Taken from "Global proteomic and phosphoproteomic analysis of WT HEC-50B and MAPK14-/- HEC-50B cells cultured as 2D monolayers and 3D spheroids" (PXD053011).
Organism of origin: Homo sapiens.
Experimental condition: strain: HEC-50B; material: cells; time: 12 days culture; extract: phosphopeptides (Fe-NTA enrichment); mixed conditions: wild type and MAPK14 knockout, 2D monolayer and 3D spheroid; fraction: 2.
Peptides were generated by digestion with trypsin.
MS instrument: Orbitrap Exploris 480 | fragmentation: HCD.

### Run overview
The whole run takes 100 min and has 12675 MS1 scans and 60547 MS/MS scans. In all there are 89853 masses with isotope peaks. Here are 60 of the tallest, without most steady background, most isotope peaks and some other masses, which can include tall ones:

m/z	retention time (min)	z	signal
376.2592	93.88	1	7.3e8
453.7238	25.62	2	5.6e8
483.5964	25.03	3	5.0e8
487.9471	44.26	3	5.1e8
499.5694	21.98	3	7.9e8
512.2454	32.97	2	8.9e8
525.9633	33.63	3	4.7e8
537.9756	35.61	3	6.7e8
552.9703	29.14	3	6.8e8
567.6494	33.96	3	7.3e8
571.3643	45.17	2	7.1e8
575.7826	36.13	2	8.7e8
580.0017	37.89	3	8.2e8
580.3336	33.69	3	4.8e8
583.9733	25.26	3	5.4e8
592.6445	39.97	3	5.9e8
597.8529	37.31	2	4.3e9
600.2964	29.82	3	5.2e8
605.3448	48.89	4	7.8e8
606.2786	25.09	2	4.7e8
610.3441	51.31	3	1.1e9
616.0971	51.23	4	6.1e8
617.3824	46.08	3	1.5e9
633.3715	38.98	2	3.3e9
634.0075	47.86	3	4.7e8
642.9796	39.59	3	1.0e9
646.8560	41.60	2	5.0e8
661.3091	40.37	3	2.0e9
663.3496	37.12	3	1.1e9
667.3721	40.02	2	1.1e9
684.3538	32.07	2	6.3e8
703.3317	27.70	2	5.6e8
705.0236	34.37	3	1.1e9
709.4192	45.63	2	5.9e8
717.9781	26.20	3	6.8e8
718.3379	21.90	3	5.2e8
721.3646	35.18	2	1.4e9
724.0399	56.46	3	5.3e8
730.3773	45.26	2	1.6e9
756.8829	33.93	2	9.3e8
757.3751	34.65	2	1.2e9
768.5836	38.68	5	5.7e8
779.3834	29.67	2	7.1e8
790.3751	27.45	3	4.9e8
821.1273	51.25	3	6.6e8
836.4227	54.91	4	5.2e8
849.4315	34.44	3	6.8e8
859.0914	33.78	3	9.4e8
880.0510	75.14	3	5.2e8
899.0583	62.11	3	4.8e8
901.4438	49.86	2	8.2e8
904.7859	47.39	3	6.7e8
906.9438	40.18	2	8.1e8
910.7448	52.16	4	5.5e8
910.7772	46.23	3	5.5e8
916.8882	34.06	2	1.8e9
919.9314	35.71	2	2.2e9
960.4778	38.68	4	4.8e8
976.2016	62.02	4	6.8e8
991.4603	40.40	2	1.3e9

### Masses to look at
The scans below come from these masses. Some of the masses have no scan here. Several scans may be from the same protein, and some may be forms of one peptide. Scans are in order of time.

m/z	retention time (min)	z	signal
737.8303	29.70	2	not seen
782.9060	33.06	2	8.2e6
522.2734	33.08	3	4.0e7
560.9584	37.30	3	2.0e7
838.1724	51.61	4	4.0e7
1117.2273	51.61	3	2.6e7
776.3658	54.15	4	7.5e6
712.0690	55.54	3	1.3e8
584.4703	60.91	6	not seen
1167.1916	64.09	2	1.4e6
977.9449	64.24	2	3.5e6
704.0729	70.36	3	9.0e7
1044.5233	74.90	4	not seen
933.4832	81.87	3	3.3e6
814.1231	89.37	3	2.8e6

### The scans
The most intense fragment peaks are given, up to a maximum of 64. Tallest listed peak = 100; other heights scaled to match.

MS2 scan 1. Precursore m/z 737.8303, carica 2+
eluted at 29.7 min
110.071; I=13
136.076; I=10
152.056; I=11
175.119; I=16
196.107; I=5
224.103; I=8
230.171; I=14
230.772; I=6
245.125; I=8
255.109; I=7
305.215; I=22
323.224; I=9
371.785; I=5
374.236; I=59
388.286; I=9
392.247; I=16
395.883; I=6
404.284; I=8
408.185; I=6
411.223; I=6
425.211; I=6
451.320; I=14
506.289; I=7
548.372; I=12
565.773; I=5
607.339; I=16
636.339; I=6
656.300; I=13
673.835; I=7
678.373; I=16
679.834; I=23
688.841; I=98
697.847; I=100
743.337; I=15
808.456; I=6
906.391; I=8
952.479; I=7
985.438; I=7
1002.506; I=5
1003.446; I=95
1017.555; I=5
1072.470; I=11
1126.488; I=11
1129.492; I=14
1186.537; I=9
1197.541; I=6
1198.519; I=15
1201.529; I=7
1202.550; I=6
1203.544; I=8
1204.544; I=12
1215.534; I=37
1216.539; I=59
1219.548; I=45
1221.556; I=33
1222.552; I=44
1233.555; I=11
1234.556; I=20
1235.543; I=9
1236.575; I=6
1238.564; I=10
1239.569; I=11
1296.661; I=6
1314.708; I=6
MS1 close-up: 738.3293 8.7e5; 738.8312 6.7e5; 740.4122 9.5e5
Interpreted peaks:
175.119 y1 +R
425.211 y3 +YS
656.300 y6 +GSS
743.337 y7 +S
906.391 y8 +Y
1003.446 y9 +P
245.125 y2-17
408.185 y3-17
985.438 y9-18
952.479 b7-98
1202.550 b9-98
688.841 parent-98(2+)
136.076 imm. Y
305.215 cleaved tag
1203.544 b9-98+i
Peptide: [TMTpro]-S[Phospho]PYSGSSYSR, 0.99

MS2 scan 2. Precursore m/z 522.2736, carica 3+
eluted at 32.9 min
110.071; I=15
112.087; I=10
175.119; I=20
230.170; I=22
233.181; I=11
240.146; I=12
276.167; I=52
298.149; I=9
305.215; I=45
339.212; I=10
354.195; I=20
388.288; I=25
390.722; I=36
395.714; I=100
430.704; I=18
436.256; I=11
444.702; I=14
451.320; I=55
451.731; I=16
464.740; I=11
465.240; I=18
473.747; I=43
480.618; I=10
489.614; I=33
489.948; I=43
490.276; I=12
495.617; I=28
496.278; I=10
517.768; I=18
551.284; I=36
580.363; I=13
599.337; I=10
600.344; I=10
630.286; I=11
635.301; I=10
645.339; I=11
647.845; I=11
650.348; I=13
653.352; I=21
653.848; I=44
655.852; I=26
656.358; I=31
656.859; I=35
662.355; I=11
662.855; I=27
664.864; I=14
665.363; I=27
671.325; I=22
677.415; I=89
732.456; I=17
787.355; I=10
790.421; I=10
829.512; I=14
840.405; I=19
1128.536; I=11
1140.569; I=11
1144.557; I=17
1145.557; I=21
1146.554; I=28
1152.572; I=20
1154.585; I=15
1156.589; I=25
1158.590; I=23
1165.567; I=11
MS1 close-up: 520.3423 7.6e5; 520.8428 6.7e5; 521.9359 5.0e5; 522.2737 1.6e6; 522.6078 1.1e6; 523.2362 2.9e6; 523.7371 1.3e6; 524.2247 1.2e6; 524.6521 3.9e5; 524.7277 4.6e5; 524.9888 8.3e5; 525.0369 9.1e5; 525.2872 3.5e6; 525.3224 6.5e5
Interpreted peaks:
451.320 y1 +K[TMTpro]
580.363 y2 +E
677.415 y3 +P
339.212 y3(2+)
436.256 b1 +[TMTpro]-M
551.284 b2 +D
354.195 b3(2+) +R
444.702 b4(2+) +T[Phospho]
790.421 b4-98
395.714 b4-98(2+)
489.614 parent-98(3+)
112.087 imm. R-17
305.215 cleaved tag
489.948 parent-98(3+)+i
Peptide: [TMTpro]-MDRT[Phospho]PEK[TMTpro], 0.99

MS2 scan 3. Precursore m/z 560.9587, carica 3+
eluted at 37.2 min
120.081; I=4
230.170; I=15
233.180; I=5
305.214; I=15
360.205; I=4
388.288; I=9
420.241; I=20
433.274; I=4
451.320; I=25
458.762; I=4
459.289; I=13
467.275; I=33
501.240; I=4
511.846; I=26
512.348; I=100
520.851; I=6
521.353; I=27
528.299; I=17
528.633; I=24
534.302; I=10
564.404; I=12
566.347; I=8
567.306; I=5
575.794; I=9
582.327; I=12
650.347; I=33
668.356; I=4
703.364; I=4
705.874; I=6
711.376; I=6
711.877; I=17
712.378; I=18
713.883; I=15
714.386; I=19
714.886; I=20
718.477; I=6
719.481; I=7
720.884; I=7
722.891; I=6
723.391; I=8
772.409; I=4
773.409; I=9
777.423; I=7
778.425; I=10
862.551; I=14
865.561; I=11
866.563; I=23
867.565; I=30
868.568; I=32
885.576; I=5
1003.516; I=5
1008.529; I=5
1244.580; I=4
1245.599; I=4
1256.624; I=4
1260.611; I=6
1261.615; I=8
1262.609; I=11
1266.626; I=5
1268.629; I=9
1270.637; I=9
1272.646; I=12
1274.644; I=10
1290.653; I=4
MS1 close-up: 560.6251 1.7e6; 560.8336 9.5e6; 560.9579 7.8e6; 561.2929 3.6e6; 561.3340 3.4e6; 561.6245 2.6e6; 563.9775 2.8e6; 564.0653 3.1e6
Interpreted peaks:
451.320 y1 +K[TMTpro]
566.347 y2 +D
467.275 y5(2+) +PNR
1261.615 y7 +FT[Phospho]
420.241 b1 +[TMTpro]-D
567.306 b2 +F
458.762 y5-17(2+)
582.327 y7-98(2+)
650.347 b3-98
528.299 parent-98(3+)
120.081 imm. F
305.214 cleaved tag
528.633 parent-98(3+)+i
1262.609 y7+i
Peptide: [TMTpro]-DFT[Phospho]PNRDK[TMTpro], 0.99

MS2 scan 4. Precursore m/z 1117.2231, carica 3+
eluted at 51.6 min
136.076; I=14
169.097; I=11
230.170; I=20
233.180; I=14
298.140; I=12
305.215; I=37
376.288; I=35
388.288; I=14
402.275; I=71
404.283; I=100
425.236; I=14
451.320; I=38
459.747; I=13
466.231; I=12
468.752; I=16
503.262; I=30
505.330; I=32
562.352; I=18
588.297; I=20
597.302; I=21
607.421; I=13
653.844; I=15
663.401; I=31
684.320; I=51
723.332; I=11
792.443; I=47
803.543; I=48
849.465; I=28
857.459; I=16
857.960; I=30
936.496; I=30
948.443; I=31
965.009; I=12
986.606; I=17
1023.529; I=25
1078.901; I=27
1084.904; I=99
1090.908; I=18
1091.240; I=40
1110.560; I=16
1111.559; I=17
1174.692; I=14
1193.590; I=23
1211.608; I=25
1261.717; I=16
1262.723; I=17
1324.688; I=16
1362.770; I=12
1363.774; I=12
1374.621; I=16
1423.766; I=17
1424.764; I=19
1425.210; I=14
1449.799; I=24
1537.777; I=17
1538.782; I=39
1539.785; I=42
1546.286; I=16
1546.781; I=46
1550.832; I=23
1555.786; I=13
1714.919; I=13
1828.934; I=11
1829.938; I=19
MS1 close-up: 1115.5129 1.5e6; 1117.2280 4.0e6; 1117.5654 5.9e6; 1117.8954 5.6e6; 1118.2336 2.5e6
Interpreted peaks:
451.320 y1 +K[TMTpro]
607.421 y2 +R
803.543 y4 +PV
402.275 y4(2+)
404.283 b1 +[TMTpro]-V
505.330 b2 +T
562.352 b3 +G
663.401 b4 +T
792.443 b5 +E
849.465 b6 +G
936.496 b7 +S
1023.529 b8 +S
1110.560 b9 +S
1211.608 b10 +T
1324.688 b11 +L
1423.766 b12 +V
1538.782 b13 +D
986.606 y7-98
1174.692 y9-98
1261.717 y10-98
1362.770 y11-98
1449.799 y12-98
857.459 y14-98(2+)
1828.934 y15-98
1193.590 b10-18
376.288 a1
1111.559 parent-17(3+)
136.076 imm. Y
305.215 cleaved tag
857.960 y14-98(2+)+i
1262.723 y10-98+i
1363.774 y11-98+i
1424.764 b12+i
1539.785 b13+i
1829.938 y15-98+i
Peptide: [TMTpro]-VTGTEGSSSTLVDYTSTSSTGGS[Phospho]PVRK[TMTpro], 0.98

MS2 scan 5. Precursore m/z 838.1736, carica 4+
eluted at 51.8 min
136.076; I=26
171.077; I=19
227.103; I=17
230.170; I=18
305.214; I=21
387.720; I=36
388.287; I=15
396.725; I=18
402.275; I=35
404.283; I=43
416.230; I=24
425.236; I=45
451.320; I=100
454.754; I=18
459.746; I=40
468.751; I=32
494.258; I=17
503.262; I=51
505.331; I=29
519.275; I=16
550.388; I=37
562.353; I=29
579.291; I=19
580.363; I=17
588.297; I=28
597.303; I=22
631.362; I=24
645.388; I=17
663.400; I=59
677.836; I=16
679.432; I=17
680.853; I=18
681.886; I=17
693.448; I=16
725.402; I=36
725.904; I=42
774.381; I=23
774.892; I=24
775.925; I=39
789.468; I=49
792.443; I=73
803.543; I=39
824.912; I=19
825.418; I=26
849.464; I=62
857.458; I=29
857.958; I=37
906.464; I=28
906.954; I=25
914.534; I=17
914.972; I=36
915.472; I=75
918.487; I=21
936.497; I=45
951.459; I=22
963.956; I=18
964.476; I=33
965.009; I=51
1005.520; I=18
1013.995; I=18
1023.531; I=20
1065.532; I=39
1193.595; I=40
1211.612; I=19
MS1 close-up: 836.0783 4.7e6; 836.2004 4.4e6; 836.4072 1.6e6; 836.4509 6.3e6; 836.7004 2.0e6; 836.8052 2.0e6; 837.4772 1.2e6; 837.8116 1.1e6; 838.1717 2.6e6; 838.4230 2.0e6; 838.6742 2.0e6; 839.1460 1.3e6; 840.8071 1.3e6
Same neutral mass as scan 4, in a different charge state and at about the same time. Recurring here: that scan's b5, b6, b7, b8, b10, y1, y4 and y4(2+).
Interpreted peaks:
451.320 y1 +K[TMTpro]
803.543 y4 +PVR
402.275 y4(2+)
824.912 y13(2+)
963.956 y15(2+) +DY
404.283 b1 +[TMTpro]-V
505.331 b2 +T
562.353 b3 +G
663.400 b4 +T
792.443 b5 +E
849.464 b6 +G
936.497 b7 +S
1023.531 b8 +S
1211.612 b10 +ST
631.362 y10-98(2+)
681.886 y11-98(2+)
725.402 y12-98(2+)
775.925 y13-98(2+)
857.458 y14-98(2+)
914.972 y15-98(2+)
645.388 b4-18
918.487 b7-18
1005.520 b8-18
1193.595 b10-18
136.076 imm. Y
305.214 cleaved tag
725.904 y12-98(2+)+i
825.418 y13(2+)+i
857.958 y14-98(2+)+i
915.472 y15-98(2+)+i
Peptide: [TMTpro]-VTGTEGSSSTLVDYTSTSSTGGS[Phospho]PVRK[TMTpro], 0.50; [TMTpro]-VTGTEGSSSTLVDYTSTS[Phospho]STGGSPVRK[TMTpro], 0.20; [TMTpro]-VTGTEGSSSTLVDYTSTSS[Phospho]TGGSPVRK[TMTpro], 0.20; [TMTpro]-VTGTEGSSSTLVDYTSTSST[Phospho]GGSPVRK[TMTpro], 0.05

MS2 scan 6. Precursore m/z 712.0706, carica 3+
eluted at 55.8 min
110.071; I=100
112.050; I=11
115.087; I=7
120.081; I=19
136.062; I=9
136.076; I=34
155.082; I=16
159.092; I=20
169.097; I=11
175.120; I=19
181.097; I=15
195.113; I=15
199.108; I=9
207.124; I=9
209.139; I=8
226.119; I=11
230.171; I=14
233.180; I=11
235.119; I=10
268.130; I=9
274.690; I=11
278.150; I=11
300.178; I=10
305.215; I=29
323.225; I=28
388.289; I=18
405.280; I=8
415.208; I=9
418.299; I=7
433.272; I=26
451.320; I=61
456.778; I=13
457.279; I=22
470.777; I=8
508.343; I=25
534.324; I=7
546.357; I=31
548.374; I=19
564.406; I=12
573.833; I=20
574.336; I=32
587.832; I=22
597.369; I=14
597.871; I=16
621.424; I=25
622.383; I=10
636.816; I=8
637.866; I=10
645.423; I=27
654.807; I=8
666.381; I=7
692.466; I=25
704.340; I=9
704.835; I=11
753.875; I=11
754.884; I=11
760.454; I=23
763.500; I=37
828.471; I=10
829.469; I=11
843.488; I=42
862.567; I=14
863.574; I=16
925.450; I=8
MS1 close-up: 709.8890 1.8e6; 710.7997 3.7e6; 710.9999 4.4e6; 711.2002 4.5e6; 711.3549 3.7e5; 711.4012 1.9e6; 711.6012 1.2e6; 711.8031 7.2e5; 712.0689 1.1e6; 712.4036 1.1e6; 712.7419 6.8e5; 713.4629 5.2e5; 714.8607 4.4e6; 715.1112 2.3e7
Interpreted peaks:
451.320 y1 +K[TMTpro]
564.406 y2 +L
621.424 y3 +G
692.466 y4 +A
763.500 y5 +A
862.567 y6 +V
597.369 y9(2+) +PPH
433.272 b1 +[TMTpro]-Q
546.357 b2 +I
645.423 b3 +V
760.454 b4 +D
636.816 b8(2+)
843.488 b5-98
587.832 b8-98(2+)
405.280 a1
195.113 int. PP
207.124 int. PH-28
235.119 int. PH
110.071 imm. H
305.215 cleaved tag
597.871 y9(2+)+i
Peptide: [TMTpro]-QIVDT[Phospho]PPHVAAGLK[TMTpro], 0.99

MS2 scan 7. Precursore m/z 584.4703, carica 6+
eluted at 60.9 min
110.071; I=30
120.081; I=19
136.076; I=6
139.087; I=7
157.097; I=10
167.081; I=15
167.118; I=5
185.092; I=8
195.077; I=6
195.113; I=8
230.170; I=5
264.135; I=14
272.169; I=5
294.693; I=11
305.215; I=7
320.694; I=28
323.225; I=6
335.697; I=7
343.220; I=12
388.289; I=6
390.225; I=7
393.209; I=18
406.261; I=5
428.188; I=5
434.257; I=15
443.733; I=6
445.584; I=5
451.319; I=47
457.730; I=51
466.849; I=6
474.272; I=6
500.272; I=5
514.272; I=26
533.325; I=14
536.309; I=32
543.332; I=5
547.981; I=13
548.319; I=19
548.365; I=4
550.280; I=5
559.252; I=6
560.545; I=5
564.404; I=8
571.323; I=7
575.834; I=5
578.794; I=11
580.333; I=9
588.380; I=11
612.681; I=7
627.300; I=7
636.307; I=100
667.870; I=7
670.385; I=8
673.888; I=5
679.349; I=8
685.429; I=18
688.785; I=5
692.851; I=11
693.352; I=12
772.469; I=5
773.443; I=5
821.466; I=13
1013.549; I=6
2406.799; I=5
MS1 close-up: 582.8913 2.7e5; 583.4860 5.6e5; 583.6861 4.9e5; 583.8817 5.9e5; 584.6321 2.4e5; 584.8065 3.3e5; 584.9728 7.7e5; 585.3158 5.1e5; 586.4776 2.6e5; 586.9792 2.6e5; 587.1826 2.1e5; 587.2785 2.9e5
Interpreted peaks:
451.319 y1 +K[TMTpro]
588.380 y2 +H
294.693 y2(2+)
685.429 y3 +P
343.220 y3(2+)
772.469 y4 +S
536.309 y7(2+) +PTT
390.225 y8(3+) +P
434.257 b1 +[TMTpro]-E
533.325 b2 +V
670.385 b3 +H
335.697 b3(2+)
393.209 b4(2+) +D
457.730 b5(2+) +E
514.272 b6(2+) +L
578.794 b7(2+) +E
636.307 b8(2+) +D
692.851 b9(2+) +L
575.834 y8-18(2+)
667.870 y10-98(2+)
821.466 y13-98(2+)
627.300 b8-18(2+)
406.261 a1
157.097 int. PS-28
167.081 int. PS-18
167.118 int. PP-28
185.092 int. PS
195.113 int. PP
110.071 imm. H
305.215 cleaved tag
693.352 b9(2+)+i
Peptide: [TMTpro]-EVHDELEDLPSPPPPLS[Phospho]PPPTTSPHK[TMTpro], 0.95

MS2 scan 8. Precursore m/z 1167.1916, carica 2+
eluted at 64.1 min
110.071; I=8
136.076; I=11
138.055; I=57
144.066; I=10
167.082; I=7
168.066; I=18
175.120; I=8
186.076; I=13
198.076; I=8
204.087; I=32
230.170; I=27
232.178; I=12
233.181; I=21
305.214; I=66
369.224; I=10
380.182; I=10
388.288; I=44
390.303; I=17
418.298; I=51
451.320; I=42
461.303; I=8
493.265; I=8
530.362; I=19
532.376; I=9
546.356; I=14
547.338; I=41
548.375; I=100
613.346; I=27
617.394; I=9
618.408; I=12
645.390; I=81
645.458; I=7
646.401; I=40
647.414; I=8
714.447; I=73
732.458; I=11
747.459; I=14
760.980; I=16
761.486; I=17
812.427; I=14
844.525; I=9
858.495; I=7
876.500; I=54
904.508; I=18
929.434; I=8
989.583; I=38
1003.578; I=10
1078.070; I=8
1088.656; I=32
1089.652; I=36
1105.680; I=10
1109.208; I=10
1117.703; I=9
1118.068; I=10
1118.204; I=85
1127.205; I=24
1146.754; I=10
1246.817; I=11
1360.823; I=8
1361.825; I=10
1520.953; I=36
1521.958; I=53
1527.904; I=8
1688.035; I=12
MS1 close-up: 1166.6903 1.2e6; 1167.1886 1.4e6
Interpreted peaks:
451.320 y1 +K[TMTpro]
548.375 y2 +P
812.427 y4 +PS[Phospho]
418.298 b1 +[TMTpro]-L
547.338 b2 +E
747.459 b4 +VT
876.500 b5 +E
989.583 b6 +I
1088.656 b7 +V
1520.953 b8 +K[TMTpro]
760.980 b8(2+)
530.362 y2-18
617.394 y3-98
714.447 y4-98
1146.754 y5-98
844.525 y10-98(2+)
858.495 b5-18
390.303 a1
618.408 a3
1117.703 parent-98(2+)
532.376 int. VK[TMTpro]
645.458 int. IVK[TMTpro]
305.214 cleaved tag
761.486 b8(2+)+i
1089.652 b7+i
1118.204 parent-98(2+)+i
1521.958 b8+i
Peptide: [TMTpro]-LEVTEIVK[TMTpro]PS[Phospho]PK[TMTpro] with an M+1 precursor, 0.99

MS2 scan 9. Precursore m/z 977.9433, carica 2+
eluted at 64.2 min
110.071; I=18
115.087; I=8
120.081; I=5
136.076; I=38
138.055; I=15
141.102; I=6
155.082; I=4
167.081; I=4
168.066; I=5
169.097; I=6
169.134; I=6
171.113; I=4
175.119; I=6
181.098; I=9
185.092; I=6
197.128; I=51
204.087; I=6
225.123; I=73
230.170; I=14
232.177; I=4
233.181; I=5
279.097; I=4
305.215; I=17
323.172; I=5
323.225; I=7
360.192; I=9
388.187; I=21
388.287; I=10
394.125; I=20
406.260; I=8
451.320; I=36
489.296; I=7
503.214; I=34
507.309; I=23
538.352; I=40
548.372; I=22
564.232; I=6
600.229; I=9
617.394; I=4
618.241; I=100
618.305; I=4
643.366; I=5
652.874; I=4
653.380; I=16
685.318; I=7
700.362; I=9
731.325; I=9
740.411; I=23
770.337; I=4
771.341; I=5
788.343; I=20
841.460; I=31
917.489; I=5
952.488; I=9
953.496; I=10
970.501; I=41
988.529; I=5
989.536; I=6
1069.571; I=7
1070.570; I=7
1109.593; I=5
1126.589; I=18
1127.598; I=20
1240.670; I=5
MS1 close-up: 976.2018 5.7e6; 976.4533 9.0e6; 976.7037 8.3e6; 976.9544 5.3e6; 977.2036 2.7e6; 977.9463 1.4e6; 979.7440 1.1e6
Interpreted peaks:
451.320 y1 +K[TMTpro]
538.352 y2 +S
653.380 y3 +D
740.411 y4 +S
841.460 y5 +T
970.501 y6 +E
1069.571 y7 +V
1126.589 y8 +G
952.488 y6-18
225.123 b2-98
388.187 b3-98
503.214 b4-98
618.241 b5-98
731.325 b6-98
788.343 b7-98
171.113 int. LG
279.097 int. YD
394.125 int. YDD
136.076 imm. Y
305.215 cleaved tag
953.496 y6-18+i
1070.570 y7+i
1127.598 y8+i
Peptide: [Acetyl]-S[Phospho]LYDDLGVETSDSK[TMTpro], 0.99

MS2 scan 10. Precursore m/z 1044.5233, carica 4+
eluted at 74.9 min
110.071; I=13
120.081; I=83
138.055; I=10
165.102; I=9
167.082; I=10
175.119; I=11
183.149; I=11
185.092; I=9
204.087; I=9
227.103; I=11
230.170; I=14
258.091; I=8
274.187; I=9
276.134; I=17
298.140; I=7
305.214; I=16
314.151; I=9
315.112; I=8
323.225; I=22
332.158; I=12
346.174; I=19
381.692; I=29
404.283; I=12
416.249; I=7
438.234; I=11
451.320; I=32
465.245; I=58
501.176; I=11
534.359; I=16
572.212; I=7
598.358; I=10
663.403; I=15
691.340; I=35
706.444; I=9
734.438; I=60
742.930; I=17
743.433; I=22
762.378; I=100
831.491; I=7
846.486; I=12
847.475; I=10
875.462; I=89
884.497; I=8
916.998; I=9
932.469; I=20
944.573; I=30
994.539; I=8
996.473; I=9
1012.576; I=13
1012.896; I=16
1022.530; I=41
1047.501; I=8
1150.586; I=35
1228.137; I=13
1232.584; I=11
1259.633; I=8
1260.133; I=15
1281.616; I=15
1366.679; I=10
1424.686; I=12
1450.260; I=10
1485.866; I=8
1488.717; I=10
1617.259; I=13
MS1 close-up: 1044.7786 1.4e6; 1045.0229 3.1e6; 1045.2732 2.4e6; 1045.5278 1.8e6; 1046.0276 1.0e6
Interpreted peaks:
175.119 y1 +R
274.187 y2 +V
438.234 y7(2+)
932.469 y8 +G
1047.501 y9 +D
404.283 b1 +[TMTpro]-V
663.403 b4 +TTG
734.438 b5 +A
831.491 b6 +P
944.573 b7 +I
706.444 a5
315.112 int. PC[Carbamidomethyl]G
501.176 int. PC[Carbamidomethyl]GAD
572.212 int. PC[Carbamidomethyl]GADA
305.214 cleaved tag
Peptide: [TMTpro]-VTTGAPIPC[Carbamidomethyl]GADAVVQVEDTELIRESDDGTEELEVR, 0.90

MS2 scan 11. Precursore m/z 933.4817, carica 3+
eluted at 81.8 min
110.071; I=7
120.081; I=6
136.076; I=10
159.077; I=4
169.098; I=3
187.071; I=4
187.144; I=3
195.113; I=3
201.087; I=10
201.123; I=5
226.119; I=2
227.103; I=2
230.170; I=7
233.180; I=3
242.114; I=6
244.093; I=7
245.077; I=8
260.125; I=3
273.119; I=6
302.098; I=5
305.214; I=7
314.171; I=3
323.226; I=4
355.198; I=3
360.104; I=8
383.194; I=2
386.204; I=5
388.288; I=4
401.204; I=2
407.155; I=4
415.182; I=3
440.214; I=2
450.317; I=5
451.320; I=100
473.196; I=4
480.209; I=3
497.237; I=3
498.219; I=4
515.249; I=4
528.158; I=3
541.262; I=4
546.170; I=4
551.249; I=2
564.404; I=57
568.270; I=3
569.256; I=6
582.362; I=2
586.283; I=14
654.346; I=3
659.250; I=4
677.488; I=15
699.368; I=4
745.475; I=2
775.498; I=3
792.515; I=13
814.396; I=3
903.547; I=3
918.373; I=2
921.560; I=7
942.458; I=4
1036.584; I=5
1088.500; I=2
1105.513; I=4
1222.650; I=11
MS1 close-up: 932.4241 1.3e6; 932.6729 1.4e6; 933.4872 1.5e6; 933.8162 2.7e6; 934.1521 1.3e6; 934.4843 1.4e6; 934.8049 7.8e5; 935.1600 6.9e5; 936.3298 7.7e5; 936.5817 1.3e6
Interpreted peaks:
451.320 y1 +K[TMTpro]
564.404 y2 +I
677.488 y3 +L
792.515 y4 +D
921.560 y5 +E
1036.584 y6 +D
1222.650 y8 +GE
201.087 b2 +AE
314.171 b3 +I
401.204 b4 +S
515.249 b5 +N
586.283 b6 +A
699.368 b7 +I
814.396 b8 +D
942.458 b9 +Q
1105.513 b10 +Y
903.547 y5-18
383.194 b4-18
497.237 b5-18
498.219 b5-17
568.270 b6-18
569.256 b6-17
1088.500 b10-17
159.077 int. TG
187.071 int. GE
201.123 int. IS
242.114 int. TGT-18
244.093 int. DQ
245.077 int. ED
260.125 int. TGT
273.119 int. SNA
302.098 int. GED
360.104 int. DED
386.204 int. ISNA
407.155 int. DQY
415.182 int. IGED
136.076 imm. Y
305.214 cleaved tag
Peptide: AEISNAIDQYVTGTIGEDEDLIK[TMTpro], 0.99

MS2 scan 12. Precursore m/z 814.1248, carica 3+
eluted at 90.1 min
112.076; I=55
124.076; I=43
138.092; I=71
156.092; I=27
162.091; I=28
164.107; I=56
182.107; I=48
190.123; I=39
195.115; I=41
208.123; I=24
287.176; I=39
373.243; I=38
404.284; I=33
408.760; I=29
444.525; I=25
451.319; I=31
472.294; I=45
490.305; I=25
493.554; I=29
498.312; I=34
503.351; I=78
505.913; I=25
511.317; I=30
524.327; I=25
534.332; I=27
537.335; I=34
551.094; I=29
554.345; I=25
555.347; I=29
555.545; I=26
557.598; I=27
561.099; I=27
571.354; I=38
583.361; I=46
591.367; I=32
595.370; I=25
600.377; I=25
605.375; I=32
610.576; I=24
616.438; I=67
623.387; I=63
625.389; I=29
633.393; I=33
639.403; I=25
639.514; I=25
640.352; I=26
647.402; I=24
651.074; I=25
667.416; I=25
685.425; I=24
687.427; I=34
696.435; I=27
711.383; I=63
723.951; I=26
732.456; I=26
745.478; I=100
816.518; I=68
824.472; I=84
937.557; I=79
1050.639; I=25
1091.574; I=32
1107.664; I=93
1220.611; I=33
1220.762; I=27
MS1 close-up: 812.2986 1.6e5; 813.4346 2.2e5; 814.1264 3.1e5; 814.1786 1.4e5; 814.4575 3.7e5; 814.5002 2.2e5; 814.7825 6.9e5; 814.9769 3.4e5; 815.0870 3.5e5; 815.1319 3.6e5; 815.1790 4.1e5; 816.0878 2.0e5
Interpreted peaks:
640.352 y5
711.383 y6 +A
824.472 y7 +L
937.557 y8 +I
1050.639 y9 +I
1107.664 y10 +G
554.345 y10(2+)
1220.762 y11 +L
404.284 b1 +[TMTpro]-V
503.351 b2 +V
616.438 b3 +I
745.478 b4 +E
816.518 b5 +A
1091.574 b7 +C[Carbamidomethyl]D
1220.611 b8 +E
Peptide: [TMTpro]-VVIEAC[Carbamidomethyl]DELGIILAHTNLR, 0.99

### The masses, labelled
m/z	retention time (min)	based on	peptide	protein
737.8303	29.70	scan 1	[TMTpro]-S[Phospho]PYSGSSYSR	RBBP6
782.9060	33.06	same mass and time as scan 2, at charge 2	[TMTpro]-MDRT[Phospho]PEK[TMTpro]	RBBP6 (or a close relative)
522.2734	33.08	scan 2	[TMTpro]-MDRT[Phospho]PEK[TMTpro]	RBBP6 (or a close relative)
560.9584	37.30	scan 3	[TMTpro]-DFT[Phospho]PNRDK[TMTpro]	RBBP6
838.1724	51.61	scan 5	[TMTpro]-VTGTEGSSSTLVDYTSTSSTGGS[Phospho]PVRK[TMTpro] (site uncertain)	RBBP6
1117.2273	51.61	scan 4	[TMTpro]-VTGTEGSSSTLVDYTSTSSTGGS[Phospho]PVRK[TMTpro]	RBBP6
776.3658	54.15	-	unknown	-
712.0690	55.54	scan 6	[TMTpro]-QIVDT[Phospho]PPHVAAGLK[TMTpro]	RBM17
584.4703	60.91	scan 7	[TMTpro]-EVHDELEDLPSPPPPLS[Phospho]PPPTTSPHK[TMTpro]	GPHN
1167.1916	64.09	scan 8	[TMTpro]-LEVTEIVK[TMTpro]PS[Phospho]PK[TMTpro] with an M+1 precursor	RBBP6
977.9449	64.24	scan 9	[Acetyl]-S[Phospho]LYDDLGVETSDSK[TMTpro]	RBM17
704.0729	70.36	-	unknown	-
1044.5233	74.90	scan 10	[TMTpro]-VTTGAPIPC[Carbamidomethyl]GADAVVQVEDTELIRESDDGTEELEVR	GPHN
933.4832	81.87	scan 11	AEISNAIDQYVTGTIGEDEDLIK[TMTpro]	ATIC
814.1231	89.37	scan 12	[TMTpro]-VVIEAC[Carbamidomethyl]DELGIILAHTNLR	ATIC

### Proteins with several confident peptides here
- Scans 1, 2, 3, 4, 5 and 8: 5 peptides of E3 ubiquitin-protein ligase RBBP6 (RBBP6, Q7Z6E9). These scans cover residues 688-697, 1170-1181, 1191-1197, 1255-1281 and 1466-1473 of its 1792 residues. 1 of the peptides could also come from a close relative.
- Scans 6 and 9: 2 peptides of Splicing factor 45 (RBM17, Q96I25). These scans cover residues 2-15 and 67-80 of its 401 residues.
- Scans 7 and 10: 2 peptides of Gephyrin (GPHN, Q9NQX3). These scans cover residues 178-203 and 411-446 of its 736 residues.
- Scans 11 and 12: 2 peptides of Bifunctional purine biosynthesis protein ATIC (ATIC, P31939). These scans cover residues 485-507 and 570-588 of its 592 residues.